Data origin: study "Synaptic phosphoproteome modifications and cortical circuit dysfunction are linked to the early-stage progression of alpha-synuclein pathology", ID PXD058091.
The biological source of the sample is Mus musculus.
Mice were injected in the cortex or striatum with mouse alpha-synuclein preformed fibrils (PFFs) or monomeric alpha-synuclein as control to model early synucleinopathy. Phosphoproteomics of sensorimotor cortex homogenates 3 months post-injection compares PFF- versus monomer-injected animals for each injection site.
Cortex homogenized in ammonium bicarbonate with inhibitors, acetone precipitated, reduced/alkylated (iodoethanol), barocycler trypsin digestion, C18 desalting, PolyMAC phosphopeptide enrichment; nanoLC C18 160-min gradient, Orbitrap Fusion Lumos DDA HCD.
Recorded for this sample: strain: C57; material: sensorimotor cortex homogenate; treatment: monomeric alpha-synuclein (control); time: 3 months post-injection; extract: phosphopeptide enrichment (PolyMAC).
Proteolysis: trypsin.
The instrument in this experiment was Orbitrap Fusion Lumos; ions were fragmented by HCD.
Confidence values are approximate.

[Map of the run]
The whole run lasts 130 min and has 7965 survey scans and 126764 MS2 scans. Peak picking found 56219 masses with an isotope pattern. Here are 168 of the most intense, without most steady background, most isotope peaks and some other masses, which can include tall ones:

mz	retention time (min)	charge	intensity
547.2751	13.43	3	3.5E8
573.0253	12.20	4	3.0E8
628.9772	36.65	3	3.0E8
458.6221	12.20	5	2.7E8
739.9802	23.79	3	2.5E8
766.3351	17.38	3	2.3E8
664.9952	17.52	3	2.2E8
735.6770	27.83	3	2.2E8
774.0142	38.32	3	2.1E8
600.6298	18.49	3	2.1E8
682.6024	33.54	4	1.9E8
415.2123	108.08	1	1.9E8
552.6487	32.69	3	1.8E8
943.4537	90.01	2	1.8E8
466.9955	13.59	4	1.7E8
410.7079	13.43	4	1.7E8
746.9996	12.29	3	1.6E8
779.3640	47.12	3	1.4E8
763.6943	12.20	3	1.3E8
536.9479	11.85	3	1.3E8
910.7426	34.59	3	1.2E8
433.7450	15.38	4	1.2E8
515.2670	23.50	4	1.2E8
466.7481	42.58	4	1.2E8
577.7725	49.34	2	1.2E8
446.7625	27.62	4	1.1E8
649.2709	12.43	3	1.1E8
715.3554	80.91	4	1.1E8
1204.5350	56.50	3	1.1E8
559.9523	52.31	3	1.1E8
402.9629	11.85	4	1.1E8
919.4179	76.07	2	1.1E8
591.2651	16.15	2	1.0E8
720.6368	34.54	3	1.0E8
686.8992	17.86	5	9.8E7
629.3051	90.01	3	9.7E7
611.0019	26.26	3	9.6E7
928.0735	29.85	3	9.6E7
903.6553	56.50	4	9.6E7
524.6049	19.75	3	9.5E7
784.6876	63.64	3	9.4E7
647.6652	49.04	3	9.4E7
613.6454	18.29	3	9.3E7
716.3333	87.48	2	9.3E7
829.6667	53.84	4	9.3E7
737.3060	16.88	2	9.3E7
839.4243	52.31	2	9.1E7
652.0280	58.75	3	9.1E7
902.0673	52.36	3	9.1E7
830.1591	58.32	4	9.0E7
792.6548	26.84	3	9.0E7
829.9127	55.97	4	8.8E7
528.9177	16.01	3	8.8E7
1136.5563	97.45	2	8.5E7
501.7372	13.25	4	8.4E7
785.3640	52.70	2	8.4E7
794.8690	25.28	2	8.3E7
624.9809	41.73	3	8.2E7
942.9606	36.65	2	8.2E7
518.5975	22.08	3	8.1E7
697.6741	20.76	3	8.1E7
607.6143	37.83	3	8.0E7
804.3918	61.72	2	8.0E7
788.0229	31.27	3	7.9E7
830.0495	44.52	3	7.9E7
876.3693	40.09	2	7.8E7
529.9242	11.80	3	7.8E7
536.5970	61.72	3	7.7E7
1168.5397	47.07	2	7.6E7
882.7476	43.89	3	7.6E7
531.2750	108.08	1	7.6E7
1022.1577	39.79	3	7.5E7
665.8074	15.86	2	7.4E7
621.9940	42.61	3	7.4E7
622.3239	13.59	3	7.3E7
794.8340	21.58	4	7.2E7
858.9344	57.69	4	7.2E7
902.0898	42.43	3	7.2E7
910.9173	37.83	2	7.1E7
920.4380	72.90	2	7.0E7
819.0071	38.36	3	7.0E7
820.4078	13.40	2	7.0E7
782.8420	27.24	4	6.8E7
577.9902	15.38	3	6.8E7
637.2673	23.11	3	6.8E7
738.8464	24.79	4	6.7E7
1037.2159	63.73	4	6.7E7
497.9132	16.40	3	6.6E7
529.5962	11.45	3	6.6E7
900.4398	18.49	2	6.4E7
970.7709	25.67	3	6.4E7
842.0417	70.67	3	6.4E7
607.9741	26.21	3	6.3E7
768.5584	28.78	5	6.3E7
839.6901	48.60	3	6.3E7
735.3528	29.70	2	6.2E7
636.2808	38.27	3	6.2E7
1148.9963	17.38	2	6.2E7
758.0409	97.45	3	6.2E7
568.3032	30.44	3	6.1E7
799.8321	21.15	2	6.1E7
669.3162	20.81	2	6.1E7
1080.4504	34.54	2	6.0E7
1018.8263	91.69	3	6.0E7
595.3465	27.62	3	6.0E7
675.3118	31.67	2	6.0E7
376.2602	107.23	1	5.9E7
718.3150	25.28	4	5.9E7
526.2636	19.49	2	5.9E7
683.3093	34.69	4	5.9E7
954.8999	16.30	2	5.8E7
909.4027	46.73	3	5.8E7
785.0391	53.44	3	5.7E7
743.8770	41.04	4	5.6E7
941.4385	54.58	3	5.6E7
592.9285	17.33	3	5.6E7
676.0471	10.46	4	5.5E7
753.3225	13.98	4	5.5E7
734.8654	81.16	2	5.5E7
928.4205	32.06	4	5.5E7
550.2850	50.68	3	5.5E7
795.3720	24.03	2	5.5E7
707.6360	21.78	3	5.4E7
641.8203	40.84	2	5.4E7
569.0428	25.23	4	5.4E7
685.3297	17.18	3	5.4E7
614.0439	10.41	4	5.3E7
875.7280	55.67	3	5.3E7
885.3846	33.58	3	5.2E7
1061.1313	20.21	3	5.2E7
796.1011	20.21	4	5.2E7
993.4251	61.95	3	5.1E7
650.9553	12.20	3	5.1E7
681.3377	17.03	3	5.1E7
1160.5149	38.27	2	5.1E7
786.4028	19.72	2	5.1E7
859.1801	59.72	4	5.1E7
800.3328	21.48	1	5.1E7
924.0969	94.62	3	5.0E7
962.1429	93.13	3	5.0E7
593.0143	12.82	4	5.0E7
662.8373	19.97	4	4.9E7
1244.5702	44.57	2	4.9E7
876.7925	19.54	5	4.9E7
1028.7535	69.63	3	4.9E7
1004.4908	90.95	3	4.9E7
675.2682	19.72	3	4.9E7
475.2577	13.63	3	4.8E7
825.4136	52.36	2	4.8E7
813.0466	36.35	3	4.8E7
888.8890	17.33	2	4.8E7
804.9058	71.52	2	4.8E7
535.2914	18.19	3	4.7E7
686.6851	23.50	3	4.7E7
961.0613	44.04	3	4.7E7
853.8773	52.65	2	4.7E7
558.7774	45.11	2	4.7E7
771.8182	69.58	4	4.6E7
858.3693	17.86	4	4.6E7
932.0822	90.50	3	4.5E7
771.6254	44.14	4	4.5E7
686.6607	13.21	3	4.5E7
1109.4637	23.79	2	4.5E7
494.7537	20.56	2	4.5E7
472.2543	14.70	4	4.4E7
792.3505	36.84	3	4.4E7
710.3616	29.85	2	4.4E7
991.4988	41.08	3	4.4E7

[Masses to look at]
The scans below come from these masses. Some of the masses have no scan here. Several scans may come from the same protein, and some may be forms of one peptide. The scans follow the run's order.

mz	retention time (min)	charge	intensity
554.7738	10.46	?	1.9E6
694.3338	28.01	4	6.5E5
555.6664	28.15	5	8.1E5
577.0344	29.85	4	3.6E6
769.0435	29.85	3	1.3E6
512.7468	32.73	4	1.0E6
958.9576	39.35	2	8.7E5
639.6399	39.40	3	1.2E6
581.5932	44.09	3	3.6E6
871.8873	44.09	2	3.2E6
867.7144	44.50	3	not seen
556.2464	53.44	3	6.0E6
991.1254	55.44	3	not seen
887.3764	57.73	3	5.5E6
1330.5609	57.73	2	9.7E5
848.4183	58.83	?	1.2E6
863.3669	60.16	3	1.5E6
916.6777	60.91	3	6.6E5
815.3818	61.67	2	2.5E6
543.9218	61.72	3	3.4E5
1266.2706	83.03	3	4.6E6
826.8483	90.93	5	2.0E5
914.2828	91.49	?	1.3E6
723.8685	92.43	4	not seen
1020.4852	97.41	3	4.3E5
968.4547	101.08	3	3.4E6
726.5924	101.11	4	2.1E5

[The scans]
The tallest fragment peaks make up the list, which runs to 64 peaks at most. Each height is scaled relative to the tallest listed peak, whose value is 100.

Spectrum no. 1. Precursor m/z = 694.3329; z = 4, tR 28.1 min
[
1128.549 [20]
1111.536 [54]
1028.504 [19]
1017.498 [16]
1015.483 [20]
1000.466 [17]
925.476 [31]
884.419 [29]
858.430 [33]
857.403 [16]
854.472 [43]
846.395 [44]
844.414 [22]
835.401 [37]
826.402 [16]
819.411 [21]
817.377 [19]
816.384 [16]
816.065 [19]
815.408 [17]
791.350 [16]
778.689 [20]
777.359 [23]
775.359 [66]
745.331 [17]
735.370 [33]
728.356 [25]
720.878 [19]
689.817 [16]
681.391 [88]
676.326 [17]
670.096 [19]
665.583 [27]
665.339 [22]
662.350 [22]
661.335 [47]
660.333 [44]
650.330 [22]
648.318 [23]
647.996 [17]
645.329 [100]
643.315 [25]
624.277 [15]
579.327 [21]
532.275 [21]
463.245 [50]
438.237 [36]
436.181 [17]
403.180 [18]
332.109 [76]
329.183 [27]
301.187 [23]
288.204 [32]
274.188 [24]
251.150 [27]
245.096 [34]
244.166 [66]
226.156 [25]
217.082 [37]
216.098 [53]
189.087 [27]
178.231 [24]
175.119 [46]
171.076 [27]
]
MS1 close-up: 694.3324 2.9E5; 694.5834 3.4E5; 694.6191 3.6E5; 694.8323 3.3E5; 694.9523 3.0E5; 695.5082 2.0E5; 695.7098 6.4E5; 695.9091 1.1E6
Ions assigned: 244.166 = y_2 +PK | 681.391 = y_6 | 925.476 = y_8 +PM[+15.9949] | 463.245 = y_8^2+ | 720.878 = y_12^2+ | 858.430 = y_15^2+ +STS | 647.996 = y_17^3+ +PE | 216.098 = b_3 +SGA | 329.183 = b_4 +I | 579.327 = b_6 +LH | 624.277 = b_12^2+ | 226.156 = y_2-H2O | 735.370 = b_8-H3PO4 | 791.350 = b_15-H2O^2+ | 301.187 = a_4 | 689.817 = prec-H2O^4+ | 438.237 = internal-PPDK
Peptide call: SGAILHSS[+79.9663]PESTSHQLHPM[+15.9949]PPDKPK [leaning]; or SGAILHS[+79.9663]SPESTSHQLHPM[+15.9949]PPDKPK [doubtful]
The site of the modification is ambiguous.
Protein: Leucine zipper putative tumor suppressor 1 (Lzts1, P60853)

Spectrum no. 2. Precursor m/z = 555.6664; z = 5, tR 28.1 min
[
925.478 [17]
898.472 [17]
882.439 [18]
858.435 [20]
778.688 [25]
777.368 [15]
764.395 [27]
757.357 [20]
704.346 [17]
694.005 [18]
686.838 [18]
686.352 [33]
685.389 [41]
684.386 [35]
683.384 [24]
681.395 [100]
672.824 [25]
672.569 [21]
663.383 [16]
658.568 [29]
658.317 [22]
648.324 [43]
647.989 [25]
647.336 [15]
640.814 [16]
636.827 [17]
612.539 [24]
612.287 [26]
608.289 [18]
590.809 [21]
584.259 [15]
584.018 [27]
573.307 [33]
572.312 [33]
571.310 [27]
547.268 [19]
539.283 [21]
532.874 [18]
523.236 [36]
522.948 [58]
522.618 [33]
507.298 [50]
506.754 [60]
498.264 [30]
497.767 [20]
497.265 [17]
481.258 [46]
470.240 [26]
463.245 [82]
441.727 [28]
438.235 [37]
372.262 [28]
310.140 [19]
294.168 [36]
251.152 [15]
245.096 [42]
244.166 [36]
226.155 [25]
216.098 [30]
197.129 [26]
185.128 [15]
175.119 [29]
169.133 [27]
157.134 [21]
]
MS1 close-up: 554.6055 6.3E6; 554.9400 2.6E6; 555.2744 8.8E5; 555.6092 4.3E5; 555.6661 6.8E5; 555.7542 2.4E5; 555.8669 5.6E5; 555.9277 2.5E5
Ions assigned: 244.166 = y_2 +PK | 372.262 = y_3 +K | 681.395 = y_6 +PPD | 925.478 = y_8 +PM[+15.9949] | 463.245 = y_8^2+ | 764.395 = y_13^2+ | 858.435 = y_15^2+ +ST | 647.989 = y_17^3+ +PE | 216.098 = b_3 +SGA | 226.155 = y_2-H2O | 663.383 = y_6-H2O | 310.140 = internal-PPD | 438.235 = internal-PPDK | 648.324 = y_17^3+ M+1
Peptide call: SGAILHSS[+79.9663]PESTSHQLHPM[+15.9949]PPDKPK [leaning]; or SGAILHS[+79.9663]SPESTSHQLHPM[+15.9949]PPDKPK [doubtful]
The site of the modification is ambiguous.
Protein: Leucine zipper putative tumor suppressor 1 (Lzts1, P60853)

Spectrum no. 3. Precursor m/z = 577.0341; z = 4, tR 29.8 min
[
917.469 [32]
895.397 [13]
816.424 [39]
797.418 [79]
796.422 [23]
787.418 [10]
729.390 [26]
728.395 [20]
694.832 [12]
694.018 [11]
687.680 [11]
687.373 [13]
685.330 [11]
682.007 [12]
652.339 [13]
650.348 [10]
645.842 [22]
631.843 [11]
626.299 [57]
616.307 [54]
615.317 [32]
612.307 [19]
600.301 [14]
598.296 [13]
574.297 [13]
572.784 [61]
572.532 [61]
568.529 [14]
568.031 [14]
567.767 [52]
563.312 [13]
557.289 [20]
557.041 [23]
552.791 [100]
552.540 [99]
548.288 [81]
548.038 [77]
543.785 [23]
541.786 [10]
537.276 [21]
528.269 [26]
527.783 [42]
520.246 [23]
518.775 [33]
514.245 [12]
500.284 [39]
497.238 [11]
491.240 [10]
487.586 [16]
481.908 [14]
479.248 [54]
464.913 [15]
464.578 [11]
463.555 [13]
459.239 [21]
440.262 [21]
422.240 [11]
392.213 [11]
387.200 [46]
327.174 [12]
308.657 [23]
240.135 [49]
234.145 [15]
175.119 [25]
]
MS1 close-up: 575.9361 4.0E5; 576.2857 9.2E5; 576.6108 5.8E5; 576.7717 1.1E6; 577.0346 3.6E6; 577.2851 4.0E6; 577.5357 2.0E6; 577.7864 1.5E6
Ions assigned: 234.145 = y_2 +SK | 392.213 = y_4 +GT | 479.248 = y_5 +S | 616.307 = y_6 +H | 308.657 = y_6^2+ | 729.390 = y_7 +L | 816.424 = y_8 +S | 917.469 = y_9 +T | 459.239 = y_9^2+ | 626.299 = b_10^2+ | 694.832 = b_11^2+ +H | 463.555 = b_11^3+ | 497.238 = b_12^3+ +T | 598.296 = y_6-H2O | 440.262 = b_4-H3PO4 | 652.339 = b_6-H3PO4 | 645.842 = b_11-H3PO4^2+ | 796.422 = b_14-H3PO4^2+ | 552.540 = prec-H3PO4^4+ | 572.532 = prec-H2O^4+ | 552.791 = prec-H3PO4^4+ M+1 | 572.784 = prec-H2O^4+ M+1
Peptide call: TRS[+79.9663]LPDRTPFHTSLHSGTSK [tentative]; or T[+79.9663]RSLPDRTPFHTSLHSGTSK [tentative]
The site of the modification is ambiguous.
Protein: Dematin (Dmtn, Q9WV69)

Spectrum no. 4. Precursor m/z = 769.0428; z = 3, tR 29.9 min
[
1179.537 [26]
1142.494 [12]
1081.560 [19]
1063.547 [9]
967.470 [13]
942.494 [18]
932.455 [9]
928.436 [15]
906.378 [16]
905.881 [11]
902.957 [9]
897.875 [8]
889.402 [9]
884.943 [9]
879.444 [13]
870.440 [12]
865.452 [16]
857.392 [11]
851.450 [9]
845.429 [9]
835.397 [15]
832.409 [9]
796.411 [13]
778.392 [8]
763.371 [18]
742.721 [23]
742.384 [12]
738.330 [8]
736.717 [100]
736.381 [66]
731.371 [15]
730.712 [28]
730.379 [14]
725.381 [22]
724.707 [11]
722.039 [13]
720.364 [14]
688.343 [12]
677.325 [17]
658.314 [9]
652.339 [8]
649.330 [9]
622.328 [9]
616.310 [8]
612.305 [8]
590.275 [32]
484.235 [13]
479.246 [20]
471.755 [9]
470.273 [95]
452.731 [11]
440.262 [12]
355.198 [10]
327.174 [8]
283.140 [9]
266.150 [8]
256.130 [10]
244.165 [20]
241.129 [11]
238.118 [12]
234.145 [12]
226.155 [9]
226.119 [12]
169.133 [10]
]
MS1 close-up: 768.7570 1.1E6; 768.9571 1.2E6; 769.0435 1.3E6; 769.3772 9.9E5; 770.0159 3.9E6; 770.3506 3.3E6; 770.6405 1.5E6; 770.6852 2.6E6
Ions assigned: 234.145 = y_2 +SK | 479.246 = y_5 +SGT | 616.310 = y_6 +H | 778.392 = y_14^2+ | 932.455 = y_17-NH3^2+ | 241.129 = b_2-NH3 | 327.174 = b_3-H3PO4 | 440.262 = b_4-H3PO4 | 652.339 = b_6-H3PO4 | 889.402 = b_7-NH3 | 796.411 = b_14-H3PO4^2+ | 736.381 = prec-H3PO4^3+ | 763.371 = prec-NH3^3+ | 736.717 = prec-H3PO4^3+ M+1
Peptide call: TRS[+79.9663]LPDRTPFHTSLHSGTSK [leaning]; or T[+79.9663]RSLPDRTPFHTSLHSGTSK [doubtful]
The site of the modification is ambiguous.
Protein: Dematin (Dmtn, Q9WV69)

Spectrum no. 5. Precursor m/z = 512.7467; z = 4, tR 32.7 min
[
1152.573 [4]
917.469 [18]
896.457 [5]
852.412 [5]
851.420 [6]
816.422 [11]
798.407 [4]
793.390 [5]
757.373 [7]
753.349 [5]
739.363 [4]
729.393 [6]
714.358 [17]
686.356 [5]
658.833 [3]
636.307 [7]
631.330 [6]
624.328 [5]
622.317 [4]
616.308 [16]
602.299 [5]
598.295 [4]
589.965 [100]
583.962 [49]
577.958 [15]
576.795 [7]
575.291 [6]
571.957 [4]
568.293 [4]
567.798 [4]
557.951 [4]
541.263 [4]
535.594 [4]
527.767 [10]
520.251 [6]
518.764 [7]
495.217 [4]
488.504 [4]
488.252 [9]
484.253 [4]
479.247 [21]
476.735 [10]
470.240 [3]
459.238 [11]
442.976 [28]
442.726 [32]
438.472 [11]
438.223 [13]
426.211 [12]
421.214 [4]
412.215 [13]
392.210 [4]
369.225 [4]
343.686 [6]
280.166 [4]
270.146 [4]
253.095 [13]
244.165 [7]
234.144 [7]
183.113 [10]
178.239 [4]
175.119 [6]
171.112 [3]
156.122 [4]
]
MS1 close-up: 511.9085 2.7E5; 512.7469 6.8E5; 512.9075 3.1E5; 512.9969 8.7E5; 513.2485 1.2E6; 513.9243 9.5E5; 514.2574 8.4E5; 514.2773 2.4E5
Ions assigned: 234.144 = y_2 +SK | 392.210 = y_4 +GT | 479.247 = y_5 +S | 616.308 = y_6 +H | 729.393 = y_7 +L | 816.422 = y_8 +S | 917.469 = y_9 +T | 459.238 = y_9^2+ | 527.767 = y_10^2+ +H | 589.965 = y_16^3+ | 442.726 = y_16^4+ | 598.295 = y_6-H2O | 798.407 = y_8-H2O | 518.764 = y_10-H2O^2+ | 183.113 = b_2-H3PO4 | 280.166 = b_3-H3PO4 | 896.457 = b_8-H3PO4 | 253.095 = a_2 | 488.252 = prec-H3PO4^4+ | 470.240 = internal-PDRT | 714.358 = internal-PDRTPF | 442.976 = y_16^4+ M+1 | 488.504 = prec-H3PO4^4+ M+1
Peptide call: S[+79.9663]LPDRTPFHTSLHSGTSK [leaning]; or SLPDRT[+79.9663]PFHTSLHSGTSK [doubtful]
The site of the modification is ambiguous.
Protein: Dematin (Dmtn, Q9WV69)

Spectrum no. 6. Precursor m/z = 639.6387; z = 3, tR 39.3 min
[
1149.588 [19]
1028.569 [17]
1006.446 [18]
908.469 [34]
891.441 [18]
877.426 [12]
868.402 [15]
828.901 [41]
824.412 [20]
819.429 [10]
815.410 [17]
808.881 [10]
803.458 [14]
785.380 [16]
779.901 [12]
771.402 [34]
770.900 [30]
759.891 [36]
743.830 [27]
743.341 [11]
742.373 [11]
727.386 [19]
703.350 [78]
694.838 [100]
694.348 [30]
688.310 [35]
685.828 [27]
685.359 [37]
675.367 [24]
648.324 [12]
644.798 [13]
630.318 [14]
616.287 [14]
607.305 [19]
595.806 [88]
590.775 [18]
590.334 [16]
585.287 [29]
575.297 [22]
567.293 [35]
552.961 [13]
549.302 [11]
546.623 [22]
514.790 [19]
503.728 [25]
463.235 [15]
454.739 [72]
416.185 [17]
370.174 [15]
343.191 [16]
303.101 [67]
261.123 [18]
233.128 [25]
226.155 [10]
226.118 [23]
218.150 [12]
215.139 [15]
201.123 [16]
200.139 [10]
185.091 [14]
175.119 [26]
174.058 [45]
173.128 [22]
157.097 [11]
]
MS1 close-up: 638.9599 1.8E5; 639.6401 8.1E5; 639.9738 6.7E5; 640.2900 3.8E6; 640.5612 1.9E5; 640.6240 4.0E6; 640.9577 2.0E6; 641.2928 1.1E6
Ions assigned: 218.150 = y_2 +AK | 675.367 = y_6 | 803.458 = y_7 +K | 1028.569 = y_9 +PQ | 514.790 = y_9^2+ | 785.380 = y_14^2+ | 828.901 = y_15^2+ +S | 877.426 = y_16^2+ +P | 585.287 = y_16^3+ | 261.123 = b_2 +YP | 200.139 = y_2-H2O | 201.123 = y_2-NH3 | 549.302 = y_10-H3PO4^2+ | 779.901 = y_15-H3PO4^2+ | 233.128 = a_2
Peptide call: YPSSISSS[+79.9663]PQKDLTQAK [fairly confident]
Protein: Ubiquitin-associated protein 2-like (Ubap2l, Q80X50)

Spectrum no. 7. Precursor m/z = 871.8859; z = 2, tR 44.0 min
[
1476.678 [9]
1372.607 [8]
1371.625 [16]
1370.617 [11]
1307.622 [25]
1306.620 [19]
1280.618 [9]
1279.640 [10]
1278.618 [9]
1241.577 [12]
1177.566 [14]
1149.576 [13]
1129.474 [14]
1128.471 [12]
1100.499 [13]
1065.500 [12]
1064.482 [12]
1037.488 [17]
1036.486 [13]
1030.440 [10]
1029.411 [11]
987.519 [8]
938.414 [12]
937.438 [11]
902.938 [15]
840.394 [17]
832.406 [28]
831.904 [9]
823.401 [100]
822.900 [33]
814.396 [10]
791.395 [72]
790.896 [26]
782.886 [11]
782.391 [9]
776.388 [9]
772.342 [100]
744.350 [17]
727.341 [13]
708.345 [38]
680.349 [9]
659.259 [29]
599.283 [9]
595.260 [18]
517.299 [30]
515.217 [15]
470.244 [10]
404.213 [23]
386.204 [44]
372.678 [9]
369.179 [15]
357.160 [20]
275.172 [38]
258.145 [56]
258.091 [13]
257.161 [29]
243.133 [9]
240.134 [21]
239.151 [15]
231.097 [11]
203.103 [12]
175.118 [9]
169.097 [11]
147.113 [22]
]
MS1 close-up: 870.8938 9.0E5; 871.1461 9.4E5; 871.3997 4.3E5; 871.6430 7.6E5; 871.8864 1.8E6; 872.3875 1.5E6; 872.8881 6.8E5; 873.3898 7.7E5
Ions assigned: 147.113 = y_1 +K | 275.172 = y_2 +Q | 404.213 = y_3 +E | 517.299 = y_4 +L | 776.388 = y_6 +C[+57.0215]V | 257.161 = y_2-H2O | 258.145 = y_2-NH3 | 386.204 = y_3-H2O | 659.259 = b_6-H3PO4 | 772.342 = b_7-H3PO4 | 1029.411 = b_9-H3PO4 | 515.217 = b_9-H3PO4^2+ | 1241.577 = b_11-H3PO4 | 1370.617 = b_12-H3PO4 | 822.900 = prec-H3PO4^2+ | 357.160 = internal-PC[+57.0215]V | 470.244 = internal-LPC[+57.0215]V | 599.283 = internal-PC[+57.0215]VLE | 727.341 = internal-PC[+57.0215]VLEQ | 1371.625 = b_12-H3PO4 M+1
Peptide call: M[+15.9949]DRGNS[+79.9663]LPC[+57.0215]VLEQK [confident]
Protein: Dematin (Dmtn, Q9WV69)

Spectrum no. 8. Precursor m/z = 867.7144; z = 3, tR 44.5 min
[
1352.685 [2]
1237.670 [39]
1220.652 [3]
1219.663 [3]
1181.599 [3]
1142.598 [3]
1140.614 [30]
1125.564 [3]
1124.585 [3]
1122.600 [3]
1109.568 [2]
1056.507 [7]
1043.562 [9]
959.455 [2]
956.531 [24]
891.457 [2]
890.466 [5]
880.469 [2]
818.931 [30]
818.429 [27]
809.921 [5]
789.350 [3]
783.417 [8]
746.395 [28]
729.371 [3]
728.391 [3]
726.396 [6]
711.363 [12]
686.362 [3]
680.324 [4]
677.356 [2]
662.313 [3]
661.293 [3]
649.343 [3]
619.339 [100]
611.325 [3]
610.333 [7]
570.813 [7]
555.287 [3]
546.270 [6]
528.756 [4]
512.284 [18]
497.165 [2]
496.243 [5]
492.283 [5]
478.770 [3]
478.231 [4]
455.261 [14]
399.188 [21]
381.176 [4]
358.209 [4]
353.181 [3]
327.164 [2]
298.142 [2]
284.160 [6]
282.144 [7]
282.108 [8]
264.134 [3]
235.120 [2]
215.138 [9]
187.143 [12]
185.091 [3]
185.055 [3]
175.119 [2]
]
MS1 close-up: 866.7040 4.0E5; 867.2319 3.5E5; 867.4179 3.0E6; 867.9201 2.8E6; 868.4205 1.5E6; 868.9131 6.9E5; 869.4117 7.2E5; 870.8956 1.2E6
Ions assigned: 175.119 = y_1 +R | 661.293 = y_6 | 789.350 = y_7 +Q | 959.455 = y_9 +GL | 1056.507 = y_10 +P | 528.756 = y_10^2+
Peptide call: LQSTEFSPSGSEAGS[+79.9663]PGLQN[+0.9840]GEGQR [doubtful]
Protein: Dematin (Dmtn, Q9WV69), if the peptide is right

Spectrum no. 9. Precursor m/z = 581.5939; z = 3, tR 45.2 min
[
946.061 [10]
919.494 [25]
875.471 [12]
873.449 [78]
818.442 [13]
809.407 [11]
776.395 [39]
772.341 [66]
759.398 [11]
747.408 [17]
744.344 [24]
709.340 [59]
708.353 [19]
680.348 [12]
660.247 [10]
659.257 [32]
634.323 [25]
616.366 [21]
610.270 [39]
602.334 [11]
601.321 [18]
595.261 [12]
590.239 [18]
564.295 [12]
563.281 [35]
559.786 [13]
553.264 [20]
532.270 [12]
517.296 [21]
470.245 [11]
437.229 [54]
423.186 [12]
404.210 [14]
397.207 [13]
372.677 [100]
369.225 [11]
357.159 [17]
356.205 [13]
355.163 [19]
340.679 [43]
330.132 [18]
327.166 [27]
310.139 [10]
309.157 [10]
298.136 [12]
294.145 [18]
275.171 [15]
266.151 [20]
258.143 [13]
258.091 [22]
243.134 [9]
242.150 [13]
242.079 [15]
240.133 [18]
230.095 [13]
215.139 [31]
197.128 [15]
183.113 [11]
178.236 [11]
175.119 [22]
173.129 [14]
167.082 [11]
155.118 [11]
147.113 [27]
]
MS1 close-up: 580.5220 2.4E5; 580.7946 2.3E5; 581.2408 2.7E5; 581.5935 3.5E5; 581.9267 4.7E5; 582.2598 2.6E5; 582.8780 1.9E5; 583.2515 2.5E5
Same neutral mass as scan 7, in a different charge state. Recurring here: that scan's y_1, y_2, y_3, y_4 and y_6.
Ions assigned: 147.113 = y_1 +K | 275.171 = y_2 +Q | 404.210 = y_3 +E | 517.296 = y_4 +L | 616.366 = y_5 +V | 776.395 = y_6 +C[+57.0215] | 873.449 = y_7 +P | 437.229 = y_7^2+ | 590.239 = b_5 | 258.143 = y_2-NH3 | 659.257 = b_6-H3PO4 | 330.132 = b_6-H3PO4^2+ | 772.341 = b_7-H3PO4 | 357.159 = internal-PC[+57.0215]V | 470.245 = internal-LPC[+57.0215]V
Peptide call: M[+15.9949]DRGNS[+79.9663]LPC[+57.0215]VLEQK [confident]
Protein: Dematin (Dmtn, Q9WV69)

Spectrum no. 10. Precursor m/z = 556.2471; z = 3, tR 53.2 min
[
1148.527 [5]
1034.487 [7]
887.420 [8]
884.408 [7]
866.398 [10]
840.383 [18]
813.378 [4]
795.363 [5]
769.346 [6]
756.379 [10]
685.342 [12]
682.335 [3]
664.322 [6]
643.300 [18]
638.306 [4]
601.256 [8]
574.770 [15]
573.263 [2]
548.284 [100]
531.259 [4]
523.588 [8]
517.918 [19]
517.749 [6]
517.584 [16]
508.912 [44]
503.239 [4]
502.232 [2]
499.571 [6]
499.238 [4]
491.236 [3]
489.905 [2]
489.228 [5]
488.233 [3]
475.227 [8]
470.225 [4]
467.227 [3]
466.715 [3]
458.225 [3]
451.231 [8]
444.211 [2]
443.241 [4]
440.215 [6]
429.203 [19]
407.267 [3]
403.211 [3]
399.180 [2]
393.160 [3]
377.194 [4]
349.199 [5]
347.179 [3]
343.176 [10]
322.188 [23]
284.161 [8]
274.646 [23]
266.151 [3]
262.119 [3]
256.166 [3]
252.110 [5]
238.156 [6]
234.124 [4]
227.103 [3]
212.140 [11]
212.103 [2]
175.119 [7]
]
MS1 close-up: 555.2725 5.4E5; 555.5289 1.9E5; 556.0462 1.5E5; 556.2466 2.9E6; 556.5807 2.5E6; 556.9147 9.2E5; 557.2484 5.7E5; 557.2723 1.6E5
Ions assigned: 175.119 = y_1 +R | 322.188 = y_2 +F | 451.231 = y_3 +E | 548.284 = y_4 +P | 274.646 = y_4^2+ | 685.342 = y_5 +H | 343.176 = y_5^2+ | 756.379 = y_6 +A | 887.420 = y_7 +M | 444.211 = y_7^2+ | 1034.487 = y_8 +F | 517.749 = y_8^2+ | 1148.527 = y_9 +N | 574.770 = y_9^2+ | 643.300 = y_10^2+ +H | 429.203 = y_10^3+ | 531.259 = y_4-NH3 | 284.161 = b_3-H3PO4 | 682.335 = b_6-H3PO4 | 813.378 = b_7-H3PO4 | 884.408 = b_8-H3PO4 | 523.588 = prec-H3PO4^3+ | 227.103 = internal-PE | 234.124 = internal-NF-CO | 252.110 = internal-HN | 262.119 = internal-NF | 393.160 = internal-NFM | 399.180 = internal-HNF
Peptide call: TS[+79.9663]IHNFMAHPEFR [tentative]; or T[+79.9663]SIHNFMAHPEFR [tentative]
The site of the modification is ambiguous.
Protein: Plasma membrane calcium-transporting ATPase 2 (Atp2b2, Q9R0K7)

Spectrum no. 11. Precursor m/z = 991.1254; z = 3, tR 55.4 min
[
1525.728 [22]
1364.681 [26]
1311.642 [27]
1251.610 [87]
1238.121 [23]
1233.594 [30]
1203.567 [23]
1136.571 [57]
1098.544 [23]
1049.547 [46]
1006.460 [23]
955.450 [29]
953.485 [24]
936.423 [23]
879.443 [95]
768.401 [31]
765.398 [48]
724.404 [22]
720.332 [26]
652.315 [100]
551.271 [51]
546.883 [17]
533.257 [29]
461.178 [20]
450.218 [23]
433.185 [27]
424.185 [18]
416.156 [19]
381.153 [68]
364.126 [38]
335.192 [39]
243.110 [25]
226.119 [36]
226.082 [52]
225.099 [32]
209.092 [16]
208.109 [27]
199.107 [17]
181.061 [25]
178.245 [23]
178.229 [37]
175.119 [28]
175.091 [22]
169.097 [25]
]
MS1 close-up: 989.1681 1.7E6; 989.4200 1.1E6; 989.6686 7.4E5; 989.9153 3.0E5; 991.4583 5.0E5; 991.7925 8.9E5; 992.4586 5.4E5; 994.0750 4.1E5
Ions assigned: 335.192 = y_3 +TSK | 450.218 = y_4 +D | 551.271 = y_5 +T | 652.315 = y_6 +T | 765.398 = y_7 +L | 879.443 = y_8 +N | 1049.547 = y_10 +GI | 1136.571 = y_11 +S | 1251.610 = y_12 +D | 1364.681 = y_13 +I | 243.110 = b_2 +QN | 433.185 = y_4-NH3 | 533.257 = y_5-H2O | 1233.594 = y_12-H2O | 225.099 = b_2-H2O | 226.082 = b_2-NH3
Peptide call: QNSS[+79.9663]PPSSLNKNNSAIDSGINLTTDTSK with an M+1 precursor [doubtful]; or QNSSPPS[+79.9663]SLNKNN[+0.9840]SAIDSGINLTTDTSK [doubtful]; or QNSSPPS[+79.9663]SLNKN[+0.9840]NSAIDSGINLTTDTSK [doubtful]; or QNSSPPS[+79.9663]SLN[+0.9840]KNNSAIDSGINLTTDTSK [doubtful]
Protein: Plasma membrane calcium-transporting ATPase 2 (Atp2b2, Q9R0K7), if the peptide is right

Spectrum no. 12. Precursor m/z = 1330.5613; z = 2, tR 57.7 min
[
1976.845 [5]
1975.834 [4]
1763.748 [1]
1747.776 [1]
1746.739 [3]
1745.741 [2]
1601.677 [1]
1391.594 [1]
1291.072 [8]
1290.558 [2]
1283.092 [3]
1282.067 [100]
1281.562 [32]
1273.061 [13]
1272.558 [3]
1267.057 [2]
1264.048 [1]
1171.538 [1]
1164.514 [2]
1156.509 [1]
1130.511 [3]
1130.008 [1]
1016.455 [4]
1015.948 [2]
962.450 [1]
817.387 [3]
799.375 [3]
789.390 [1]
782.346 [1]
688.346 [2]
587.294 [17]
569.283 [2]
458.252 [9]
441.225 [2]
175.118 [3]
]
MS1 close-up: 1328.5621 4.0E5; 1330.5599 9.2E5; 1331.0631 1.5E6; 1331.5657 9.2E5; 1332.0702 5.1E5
Ions assigned: 175.118 = y_1 +R | 458.252 = y_3 +PW | 587.294 = y_4 +E | 799.375 = y_6 +PD | 962.450 = y_7 +Y | 1391.594 = y_11 | 1745.741 = y_14 +PQE | 1015.948 = y_16^2+ +RE | 1130.008 = y_18^2+ +VE | 441.225 = y_3-NH3 | 569.283 = y_4-H2O | 782.346 = y_6-NH3 | 1164.514 = y_19-H3PO4^2+ | 688.346 = b_6-H3PO4 | 817.387 = b_7-H3PO4 | 1171.538 = b_10-H3PO4 | 1763.748 = b_15-H3PO4 | 1975.834 = b_17-H3PO4 | 1281.562 = prec-H3PO4^2+ | 1016.455 = y_16^2+ M+1 | 1130.511 = y_18^2+ M+1 | 1746.739 = y_14 M+1 | 1976.845 = b_17-H3PO4 M+1
Peptide call: SFS[+79.9663]VEREPQENNSNYPDEPWR [fairly confident]; or S[+79.9663]FSVEREPQENNSNYPDEPWR [doubtful]
The site of the modification is ambiguous.
Protein: RalBP1-associated Eps domain-containing protein 2 (Reps2, Q80XA6)

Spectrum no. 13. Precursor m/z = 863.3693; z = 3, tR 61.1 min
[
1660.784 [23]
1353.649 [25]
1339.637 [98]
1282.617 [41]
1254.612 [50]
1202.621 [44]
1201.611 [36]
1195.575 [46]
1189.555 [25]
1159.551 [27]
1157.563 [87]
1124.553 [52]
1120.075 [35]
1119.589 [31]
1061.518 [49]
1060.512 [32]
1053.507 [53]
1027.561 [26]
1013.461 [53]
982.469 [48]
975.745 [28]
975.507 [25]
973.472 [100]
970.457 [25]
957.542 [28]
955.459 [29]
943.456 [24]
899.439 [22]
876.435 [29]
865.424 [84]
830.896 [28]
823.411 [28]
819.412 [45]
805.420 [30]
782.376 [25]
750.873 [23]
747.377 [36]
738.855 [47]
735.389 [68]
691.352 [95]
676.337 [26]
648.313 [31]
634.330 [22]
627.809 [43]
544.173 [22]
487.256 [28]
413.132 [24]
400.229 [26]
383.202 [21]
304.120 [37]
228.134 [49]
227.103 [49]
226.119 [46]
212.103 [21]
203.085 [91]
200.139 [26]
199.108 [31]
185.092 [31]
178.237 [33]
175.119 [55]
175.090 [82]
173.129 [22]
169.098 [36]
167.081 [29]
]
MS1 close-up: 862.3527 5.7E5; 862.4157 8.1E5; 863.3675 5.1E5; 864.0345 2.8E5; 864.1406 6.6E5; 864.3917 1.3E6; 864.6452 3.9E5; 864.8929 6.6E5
Ions assigned: 175.119 = y_1 +R | 648.313 = y_5 | 747.377 = y_6 +V | 876.435 = y_7 +E | 973.472 = y_8 +P | 1060.512 = y_9 +S | 1157.563 = y_10 +P | 1254.612 = y_11 +P | 627.809 = y_11^2+ | 676.337 = y_12^2+ +P | 955.459 = y_8-H2O
Peptide call: EC[+57.0215]S[+79.9663]LS[+79.9663]PKSTSPPPSPEVWAESR [doubtful]; or EC[+57.0215]SLS[+79.9663]PKSTS[+79.9663]PPPSPEVWAESR [doubtful]; or EC[+57.0215]SLS[+79.9663]PKS[+79.9663]TSPPPSPEVWAESR [doubtful]; or EC[+57.0215]S[+79.9663]LSPKSTS[+79.9663]PPPSPEVWAESR [doubtful]
The site of the modification is ambiguous.
Protein: Dematin (Dmtn, Q9WV69), if the peptide is right

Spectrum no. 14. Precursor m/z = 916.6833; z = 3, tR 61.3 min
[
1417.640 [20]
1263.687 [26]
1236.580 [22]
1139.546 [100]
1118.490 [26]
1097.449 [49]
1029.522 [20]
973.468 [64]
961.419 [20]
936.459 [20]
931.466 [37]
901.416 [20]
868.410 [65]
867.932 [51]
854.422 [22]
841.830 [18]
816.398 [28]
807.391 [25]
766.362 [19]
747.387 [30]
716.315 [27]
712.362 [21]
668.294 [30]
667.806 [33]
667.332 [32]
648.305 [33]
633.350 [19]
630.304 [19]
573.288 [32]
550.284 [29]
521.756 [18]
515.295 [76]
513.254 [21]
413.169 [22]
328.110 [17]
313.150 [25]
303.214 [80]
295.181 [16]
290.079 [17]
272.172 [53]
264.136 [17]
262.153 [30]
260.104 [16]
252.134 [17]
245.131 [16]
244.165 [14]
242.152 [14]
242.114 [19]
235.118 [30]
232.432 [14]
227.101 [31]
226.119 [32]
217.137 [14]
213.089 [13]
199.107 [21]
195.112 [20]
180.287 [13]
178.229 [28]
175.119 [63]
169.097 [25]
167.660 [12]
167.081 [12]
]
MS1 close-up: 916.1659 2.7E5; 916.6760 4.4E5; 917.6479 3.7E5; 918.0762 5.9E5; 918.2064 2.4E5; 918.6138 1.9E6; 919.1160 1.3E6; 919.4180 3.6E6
Ions assigned: 175.119 = y_1 +R | 262.153 = y_2 +S | 648.305 = y_5 +WAE | 747.387 = y_6 +V | 973.468 = y_8 +PE | 667.806 = y_11^2+ +PPS[+79.9663] | 716.315 = y_12^2+ +P | 290.079 = b_2 +EC[+57.0215] | 630.304 = y_5-H2O | 521.756 = y_9-H3PO4^2+ | 1139.546 = y_10-H3PO4 | 1236.580 = y_11-H3PO4 | 667.332 = y_12-H3PO4^2+ | 841.830 = y_14-NH3^2+
Peptide call: EC[+57.0215]S[+79.9663]LS[+79.9663]PKSTS[+79.9663]PPPS[+79.9663]PEVWAESR [doubtful]; or EC[+57.0215]SLS[+79.9663]PKS[+79.9663]TS[+79.9663]PPPS[+79.9663]PEVWAESR [doubtful]; or EC[+57.0215]S[+79.9663]LS[+79.9663]PKS[+79.9663]TSPPPS[+79.9663]PEVWAESR [doubtful]; or EC[+57.0215]SLS[+79.9663]PKST[+79.9663]S[+79.9663]PPPS[+79.9663]PEVWAESR [doubtful]
The site of the modification is ambiguous.
Protein: Dematin (Dmtn, Q9WV69), if the peptide is right

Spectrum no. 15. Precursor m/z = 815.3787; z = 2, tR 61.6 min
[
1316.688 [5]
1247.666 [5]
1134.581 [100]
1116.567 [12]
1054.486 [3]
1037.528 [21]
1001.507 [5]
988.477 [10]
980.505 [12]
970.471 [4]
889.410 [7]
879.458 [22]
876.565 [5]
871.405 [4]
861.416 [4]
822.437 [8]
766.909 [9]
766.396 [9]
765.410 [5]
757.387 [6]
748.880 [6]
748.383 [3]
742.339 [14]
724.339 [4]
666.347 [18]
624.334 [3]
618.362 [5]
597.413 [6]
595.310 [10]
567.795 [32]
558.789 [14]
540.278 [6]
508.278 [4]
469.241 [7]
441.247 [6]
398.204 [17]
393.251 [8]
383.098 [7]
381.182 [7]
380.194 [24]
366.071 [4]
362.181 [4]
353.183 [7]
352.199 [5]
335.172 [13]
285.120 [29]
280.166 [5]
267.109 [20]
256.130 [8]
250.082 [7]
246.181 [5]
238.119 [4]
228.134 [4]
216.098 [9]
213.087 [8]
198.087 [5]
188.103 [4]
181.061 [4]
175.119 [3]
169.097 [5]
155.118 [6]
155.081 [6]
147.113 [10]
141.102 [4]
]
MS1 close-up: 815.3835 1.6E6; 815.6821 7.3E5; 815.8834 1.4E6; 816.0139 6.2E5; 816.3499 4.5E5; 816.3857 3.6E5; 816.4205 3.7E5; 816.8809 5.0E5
Ions assigned: 147.113 = y_1 +K | 246.181 = y_2 +V | 393.251 = y_3 +F | 508.278 = y_4 +D | 595.310 = y_5 +S | 666.347 = y_6 +A | 765.410 = y_7 +V | 822.437 = y_8 +G | 879.458 = y_9 +G | 980.505 = y_10 +T | 1037.528 = y_11 +G | 1134.581 = y_12 +P | 567.795 = y_12^2+ | 1247.666 = y_13 +L | 624.334 = y_13^2+ | 216.098 = b_2 +QS | 383.098 = b_3 +S[+79.9663] | 748.383 = y_7-NH3 | 1116.567 = y_12-H2O | 558.789 = y_12-H2O^2+ | 1316.688 = y_14-H3PO4 | 742.339 = y_15-H2O^2+ | 198.087 = b_2-H2O | 285.120 = b_3-H3PO4 | 366.071 = b_3-NH3 | 398.204 = b_4-H3PO4 | 188.103 = a_2 | 766.396 = prec-H3PO4^2+ | 155.081 = internal-PG | 228.134 = internal-GVA | 238.119 = internal-PGT-H2O | 256.130 = internal-PGT | 469.241 = internal-PGTGGV
Peptide call: QSS[+79.9663]LPGTGGVASDFVK [fairly confident]; or QS[+79.9663]SLPGTGGVASDFVK [doubtful]
The site of the modification is ambiguous.
Protein: Serine/threonine-protein kinase WNK2 (Wnk2, Q3UH66)

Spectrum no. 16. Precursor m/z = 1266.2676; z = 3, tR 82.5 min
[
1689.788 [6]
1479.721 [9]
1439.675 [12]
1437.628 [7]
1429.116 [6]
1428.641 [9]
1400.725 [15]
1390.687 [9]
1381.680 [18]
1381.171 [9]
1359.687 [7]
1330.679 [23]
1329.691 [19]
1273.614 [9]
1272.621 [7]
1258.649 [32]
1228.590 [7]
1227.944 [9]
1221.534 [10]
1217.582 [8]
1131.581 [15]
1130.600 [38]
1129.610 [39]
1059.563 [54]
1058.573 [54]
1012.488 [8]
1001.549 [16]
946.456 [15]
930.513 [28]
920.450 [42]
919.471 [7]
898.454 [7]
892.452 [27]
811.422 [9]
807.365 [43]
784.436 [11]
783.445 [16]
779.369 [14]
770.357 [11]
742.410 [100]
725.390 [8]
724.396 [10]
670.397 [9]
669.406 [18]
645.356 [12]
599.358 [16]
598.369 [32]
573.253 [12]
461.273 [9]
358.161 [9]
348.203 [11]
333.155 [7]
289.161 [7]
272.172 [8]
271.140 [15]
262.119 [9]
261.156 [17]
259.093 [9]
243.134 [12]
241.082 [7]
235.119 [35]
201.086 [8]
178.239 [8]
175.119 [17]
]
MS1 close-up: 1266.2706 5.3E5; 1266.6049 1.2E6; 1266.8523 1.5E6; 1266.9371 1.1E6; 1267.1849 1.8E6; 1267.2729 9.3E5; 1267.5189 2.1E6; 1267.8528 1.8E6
Ions assigned: 261.156 = y_2 +NK | 461.273 = y_4 +SL | 645.356 = y_6 +PS | 742.410 = y_7 +P | 1479.721 = y_13 | 243.134 = b_2 +IE | 358.161 = b_3 +D | 573.253 = b_5 +SQ | 807.365 = b_7 +PH | 920.450 = b_8 +I | 1689.788 = b_15 | 724.396 = y_7-H2O | 725.390 = y_7-NH3 | 898.454 = y_9-H3PO4 | 779.369 = b_14-NH3^2+ | 892.452 = a_8 | 348.203 = internal-PHI
Peptide call: IEDSQPHIPLIDDTDLEEDAALKQNSS[+79.9663]PPSSLNK [leaning]; or IEDSQPHIPLIDDTDLEEDAALKQNS[+79.9663]SPPSSLNK [doubtful]
The site of the modification is ambiguous.
Protein: Plasma membrane calcium-transporting ATPase 2 (Atp2b2, Q9R0K7)

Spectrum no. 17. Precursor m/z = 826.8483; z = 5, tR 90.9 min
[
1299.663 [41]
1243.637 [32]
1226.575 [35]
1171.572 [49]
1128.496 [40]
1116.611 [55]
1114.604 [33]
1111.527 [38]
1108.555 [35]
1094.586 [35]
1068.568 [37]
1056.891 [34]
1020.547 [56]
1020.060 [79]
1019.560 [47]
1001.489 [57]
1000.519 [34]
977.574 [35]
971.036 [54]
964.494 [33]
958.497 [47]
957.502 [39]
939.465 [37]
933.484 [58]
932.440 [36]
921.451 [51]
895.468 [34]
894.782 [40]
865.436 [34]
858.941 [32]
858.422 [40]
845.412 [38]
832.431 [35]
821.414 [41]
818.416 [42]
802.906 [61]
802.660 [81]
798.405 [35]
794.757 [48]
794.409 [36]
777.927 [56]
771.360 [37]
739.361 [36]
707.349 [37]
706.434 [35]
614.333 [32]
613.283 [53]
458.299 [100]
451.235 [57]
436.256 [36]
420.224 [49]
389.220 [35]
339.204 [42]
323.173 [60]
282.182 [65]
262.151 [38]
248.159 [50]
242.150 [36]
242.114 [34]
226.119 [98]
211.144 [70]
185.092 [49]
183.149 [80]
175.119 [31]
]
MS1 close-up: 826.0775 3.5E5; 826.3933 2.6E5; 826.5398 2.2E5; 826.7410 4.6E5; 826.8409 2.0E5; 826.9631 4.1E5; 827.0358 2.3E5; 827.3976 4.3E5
Ions assigned: 248.159 = y_2 +TK | 458.299 = y_4 +PI | 977.574 = y_9 | 1114.604 = y_10 +H | 971.036 = y_17^2+ | 1019.560 = y_18^2+ +P | 1116.611 = y_20^2+ +PP | 1243.637 = y_22^2+ +SS[+79.9663] | 933.484 = y_25^3+ +SKP | 436.256 = b_5-H2O | 1094.586 = b_23-H3PO4^2+ | 242.150 = a_3 | 1020.060 = y_18^2+ M+1
Peptide call: TAPLAPLQNGPSLASKPSS[+79.9663]PPPPQQFVVQHSLFATPITK with an M+1 precursor [tentative]; or T[+79.9663]APLAPLQNGPSLASKPSSPPPPQQFVVQHSLFATPITK with an M+1 precursor [doubtful]; or TAPLAPLQNGPSLASKPS[+79.9663]SPPPPQQFVVQHSLFATPITK with an M+1 precursor [doubtful]; or TAPLAPLQNGPS[+79.9663]LASKPSSPPPPQQFVVQHSLFATPITK with an M+1 precursor [doubtful]
The site of the modification is ambiguous.
Protein: Myocardin-related transcription factor B (Mrtfb, P59759), if the peptide is right

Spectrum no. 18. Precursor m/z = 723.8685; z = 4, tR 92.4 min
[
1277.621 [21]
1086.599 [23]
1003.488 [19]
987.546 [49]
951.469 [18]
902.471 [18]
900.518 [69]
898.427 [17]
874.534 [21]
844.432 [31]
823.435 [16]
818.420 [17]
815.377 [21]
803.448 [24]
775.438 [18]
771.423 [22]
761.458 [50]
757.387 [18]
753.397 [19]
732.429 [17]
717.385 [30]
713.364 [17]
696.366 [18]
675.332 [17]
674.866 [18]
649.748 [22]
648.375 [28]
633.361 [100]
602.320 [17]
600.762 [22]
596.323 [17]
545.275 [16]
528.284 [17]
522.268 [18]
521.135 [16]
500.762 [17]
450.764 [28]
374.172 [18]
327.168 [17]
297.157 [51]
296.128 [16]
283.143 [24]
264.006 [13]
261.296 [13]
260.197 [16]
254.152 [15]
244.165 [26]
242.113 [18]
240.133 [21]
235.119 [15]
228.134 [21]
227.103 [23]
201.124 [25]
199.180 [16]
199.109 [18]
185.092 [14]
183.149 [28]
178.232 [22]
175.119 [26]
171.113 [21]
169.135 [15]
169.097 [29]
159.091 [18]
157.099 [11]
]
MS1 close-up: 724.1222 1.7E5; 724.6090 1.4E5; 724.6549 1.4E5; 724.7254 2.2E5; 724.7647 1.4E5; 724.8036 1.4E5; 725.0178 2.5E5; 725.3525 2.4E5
Ions assigned: 260.197 = y_2 +LK | 633.361 = y_5 +PEF | 732.429 = y_6 +V | 900.518 = y_8 +PA | 450.764 = y_8^2+ | 987.546 = y_9 +S | 815.377 = b_8 | 169.097 = b_2-H2O | 240.133 = b_3-H2O | 327.168 = b_4-H3PO4 | 717.385 = b_8-H3PO4 | 297.157 = internal-PAQ | 374.172 = internal-PEF | 545.275 = internal-PAQFT
Peptide call: VSAS[+79.9663]PPPVTASTPAQFTSVSPAVPEFLK [doubtful]; or VS[+79.9663]ASPPPVTASTPAQFTSVSPAVPEFLK [doubtful]; or VSASPPPVTAST[+79.9663]PAQFTSVSPAVPEFLK [doubtful]; or VSASPPPVTAS[+79.9663]TPAQFTSVSPAVPEFLK [doubtful]
The site of the modification is ambiguous.
Protein: Myocardin-related transcription factor B (Mrtfb, P59759), if the peptide is right

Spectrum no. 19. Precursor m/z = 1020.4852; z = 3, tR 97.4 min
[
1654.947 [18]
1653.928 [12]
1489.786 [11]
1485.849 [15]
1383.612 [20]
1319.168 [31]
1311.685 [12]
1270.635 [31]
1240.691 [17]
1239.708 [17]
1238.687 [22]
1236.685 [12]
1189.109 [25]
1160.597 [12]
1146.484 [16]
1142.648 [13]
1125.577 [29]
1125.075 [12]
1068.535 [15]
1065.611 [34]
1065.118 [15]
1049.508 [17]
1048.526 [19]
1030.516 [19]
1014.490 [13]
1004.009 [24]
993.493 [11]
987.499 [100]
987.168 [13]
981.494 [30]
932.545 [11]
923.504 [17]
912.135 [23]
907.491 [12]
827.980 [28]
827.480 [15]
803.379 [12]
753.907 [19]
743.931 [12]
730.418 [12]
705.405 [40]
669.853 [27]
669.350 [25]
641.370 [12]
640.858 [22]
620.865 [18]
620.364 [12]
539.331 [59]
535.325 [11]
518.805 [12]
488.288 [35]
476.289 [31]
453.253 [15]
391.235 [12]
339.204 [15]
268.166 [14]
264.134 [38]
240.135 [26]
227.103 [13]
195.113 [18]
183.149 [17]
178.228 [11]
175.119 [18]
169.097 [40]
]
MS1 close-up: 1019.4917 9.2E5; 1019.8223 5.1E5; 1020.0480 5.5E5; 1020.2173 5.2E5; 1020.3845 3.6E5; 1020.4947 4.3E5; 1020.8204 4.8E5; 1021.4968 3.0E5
Ions assigned: 175.119 = y_1 +R | 640.858 = y_11^2+ | 753.907 = y_13^2+ +PE | 1004.009 = y_17^2+ | 1068.535 = y_18^2+ +E | 1125.075 = y_19^2+ +L | 1160.597 = y_20^2+ +A | 1189.109 = y_21^2+ +G | 1270.635 = y_22^2+ +Y | 1319.168 = y_23^2+ +P | 912.135 = y_24^3+ +P | 1489.786 = y_13-NH3 | 1014.490 = prec-H2O^3+ | 1125.577 = y_19^2+ M+1
Peptide call: ASS[+79.9663]PPYGALEEELEPEPSAFSFLSLRR [tentative]; or AS[+79.9663]SPPYGALEEELEPEPSAFSFLSLRR [doubtful]
The site of the modification is ambiguous.
Protein: Spermatogenesis-associated protein 2-like protein (Spata2l, Q8BNN1)

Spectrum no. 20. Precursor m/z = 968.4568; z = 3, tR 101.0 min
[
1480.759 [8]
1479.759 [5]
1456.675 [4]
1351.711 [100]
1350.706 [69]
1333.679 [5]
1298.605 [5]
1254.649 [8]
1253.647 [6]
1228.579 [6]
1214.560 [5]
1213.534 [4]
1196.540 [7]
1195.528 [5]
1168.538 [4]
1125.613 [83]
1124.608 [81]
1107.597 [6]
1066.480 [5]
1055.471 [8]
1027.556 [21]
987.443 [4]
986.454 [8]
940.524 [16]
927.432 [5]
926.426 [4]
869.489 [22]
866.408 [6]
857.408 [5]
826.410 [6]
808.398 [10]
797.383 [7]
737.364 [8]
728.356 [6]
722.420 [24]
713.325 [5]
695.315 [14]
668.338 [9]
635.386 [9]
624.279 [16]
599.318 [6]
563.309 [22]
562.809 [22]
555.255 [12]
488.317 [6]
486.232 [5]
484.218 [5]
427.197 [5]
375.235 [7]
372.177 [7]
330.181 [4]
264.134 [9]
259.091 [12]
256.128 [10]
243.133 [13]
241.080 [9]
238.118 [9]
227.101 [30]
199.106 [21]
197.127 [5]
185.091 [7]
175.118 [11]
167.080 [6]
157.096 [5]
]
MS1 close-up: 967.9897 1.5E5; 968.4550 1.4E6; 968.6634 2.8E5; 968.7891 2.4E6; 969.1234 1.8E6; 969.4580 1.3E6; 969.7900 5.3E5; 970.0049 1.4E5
Ions assigned: 175.118 = y_1 +R | 375.235 = y_3 +SL | 488.317 = y_4 +L | 635.386 = y_5 +F | 722.420 = y_6 +S | 869.489 = y_7 +F | 940.524 = y_8 +A | 1027.556 = y_9 +S | 1124.608 = y_10 +P | 562.809 = y_10^2+ | 1253.647 = y_11 +E | 1350.706 = y_12 +P | 1479.759 = y_13 +E | 1333.679 = y_12-NH3 | 713.325 = b_8-H3PO4 | 826.410 = b_9-H3PO4 | 1213.534 = b_12-H3PO4 | 238.118 = internal-PSA-H2O | 256.128 = internal-PSA | 372.177 = internal-LEE | 486.232 = internal-PPYGA | 599.318 = internal-PPYGAL | 563.309 = y_10^2+ M+1 | 1125.613 = y_10 M+1 | 1254.649 = y_11 M+1 | 1351.711 = y_12 M+1 | 1480.759 = y_13 M+1
Peptide call: ASS[+79.9663]PPYGALEEELEPEPSAFSFLSLR [leaning]; or AS[+79.9663]SPPYGALEEELEPEPSAFSFLSLR [doubtful]
The site of the modification is ambiguous.
Protein: Spermatogenesis-associated protein 2-like protein (Spata2l, Q8BNN1)

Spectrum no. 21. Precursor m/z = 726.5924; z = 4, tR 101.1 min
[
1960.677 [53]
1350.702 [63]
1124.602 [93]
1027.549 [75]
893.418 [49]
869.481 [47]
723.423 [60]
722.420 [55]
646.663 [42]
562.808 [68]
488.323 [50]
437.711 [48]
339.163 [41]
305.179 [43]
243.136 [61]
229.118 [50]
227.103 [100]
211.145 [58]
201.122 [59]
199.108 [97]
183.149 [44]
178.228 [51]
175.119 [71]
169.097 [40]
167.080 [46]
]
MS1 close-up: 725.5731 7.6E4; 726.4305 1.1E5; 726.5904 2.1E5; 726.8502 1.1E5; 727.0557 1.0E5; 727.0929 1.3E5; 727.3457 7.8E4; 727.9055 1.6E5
Ions assigned: 175.119 = y_1 +R | 488.323 = y_4 +LSL | 722.420 = y_6 +SF | 869.481 = y_7 +F | 1027.549 = y_9 +SA | 1124.602 = y_10 +P | 562.808 = y_10^2+ | 1350.702 = y_12 +PE
Peptide call: ASS[+79.9663]PPYGALEEELEPEPSAFSFLSLR [tentative]; or AS[+79.9663]SPPYGALEEELEPEPSAFSFLSLR [doubtful]; or ASSPPY[+79.9663]GALEEELEPEPSAFSFLSLR [doubtful]
The site of the modification is ambiguous.
Protein: Spermatogenesis-associated protein 2-like protein (Spata2l, Q8BNN1)

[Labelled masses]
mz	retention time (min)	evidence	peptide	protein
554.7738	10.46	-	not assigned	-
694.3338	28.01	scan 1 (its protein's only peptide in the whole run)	SGAILHSS[+79.9663]PESTSHQLHPM[+15.9949]PPDKPK (site uncertain)	Lzts1 (rests on one peptide)
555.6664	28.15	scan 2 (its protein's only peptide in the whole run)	SGAILHSS[+79.9663]PESTSHQLHPM[+15.9949]PPDKPK (site uncertain)	Lzts1 (rests on one peptide)
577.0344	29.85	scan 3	TRS[+79.9663]LPDRTPFHTSLHSGTSK (site uncertain)	Dmtn
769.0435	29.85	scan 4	TRS[+79.9663]LPDRTPFHTSLHSGTSK (site uncertain)	Dmtn
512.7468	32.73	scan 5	S[+79.9663]LPDRTPFHTSLHSGTSK (site uncertain)	Dmtn
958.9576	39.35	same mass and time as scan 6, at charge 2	YPSSISSS[+79.9663]PQKDLTQAK	Ubap2l
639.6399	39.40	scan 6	YPSSISSS[+79.9663]PQKDLTQAK	Ubap2l
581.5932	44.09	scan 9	M[+15.9949]DRGNS[+79.9663]LPC[+57.0215]VLEQK	Dmtn
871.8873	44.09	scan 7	M[+15.9949]DRGNS[+79.9663]LPC[+57.0215]VLEQK	Dmtn
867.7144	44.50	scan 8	LQSTEFSPSGSEAGS[+79.9663]PGLQN[+0.9840]GEGQR (only a guess)	Dmtn, if the peptide is right
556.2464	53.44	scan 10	TS[+79.9663]IHNFMAHPEFR (site uncertain)	Atp2b2
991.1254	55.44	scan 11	QNSS[+79.9663]PPSSLNKNNSAIDSGINLTTDTSK with an M+1 precursor (only a guess)	Atp2b2, if the peptide is right
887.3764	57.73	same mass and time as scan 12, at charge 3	SFS[+79.9663]VEREPQENNSNYPDEPWR (site uncertain)	Reps2
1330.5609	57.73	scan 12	SFS[+79.9663]VEREPQENNSNYPDEPWR (site uncertain)	Reps2
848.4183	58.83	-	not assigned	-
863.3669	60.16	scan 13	EC[+57.0215]S[+79.9663]LS[+79.9663]PKSTSPPPSPEVWAESR (only a guess)	Dmtn, if the peptide is right
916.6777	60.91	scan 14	EC[+57.0215]S[+79.9663]LS[+79.9663]PKSTS[+79.9663]PPPS[+79.9663]PEVWAESR (only a guess)	Dmtn, if the peptide is right
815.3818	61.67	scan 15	QSS[+79.9663]LPGTGGVASDFVK (site uncertain)	Wnk2
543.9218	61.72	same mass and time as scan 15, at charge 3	QSS[+79.9663]LPGTGGVASDFVK (site uncertain)	Wnk2
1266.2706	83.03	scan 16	IEDSQPHIPLIDDTDLEEDAALKQNSS[+79.9663]PPSSLNK (site uncertain)	Atp2b2
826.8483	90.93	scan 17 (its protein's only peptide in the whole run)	TAPLAPLQNGPSLASKPSS[+79.9663]PPPPQQFVVQHSLFATPITK with an M+1 precursor (only a guess)	Mrtfb, if the peptide is right (rests on one peptide)
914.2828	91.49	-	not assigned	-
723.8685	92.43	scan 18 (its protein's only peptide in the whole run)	VSAS[+79.9663]PPPVTASTPAQFTSVSPAVPEFLK (only a guess)	Mrtfb, if the peptide is right (rests on one peptide)
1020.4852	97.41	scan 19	ASS[+79.9663]PPYGALEEELEPEPSAFSFLSLRR (site uncertain)	Spata2l
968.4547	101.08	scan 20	ASS[+79.9663]PPYGALEEELEPEPSAFSFLSLR (site uncertain)	Spata2l
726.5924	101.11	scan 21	ASS[+79.9663]PPYGALEEELEPEPSAFSFLSLR (site uncertain)	Spata2l

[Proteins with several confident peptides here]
- Scans 3, 4, 5, 7 and 9: 3 peptides of Dematin (Dmtn, Q9WV69). These scans cover residues 267-286 and 328-341 of its 405 residues. Scans 8, 13 and 14 may belong here too.
- Scans 10 and 16: 2 peptides of Plasma membrane calcium-transporting ATPase 2 (Atp2b2, Q9R0K7). These scans cover residues 1117-1163 of its 1198 residues. Scan 11 may belong here too.
- Scans 19, 20 and 21: 2 peptides of Spermatogenesis-associated protein 2-like protein (Spata2l, Q8BNN1). These scans cover residues 287-313 of its 426 residues.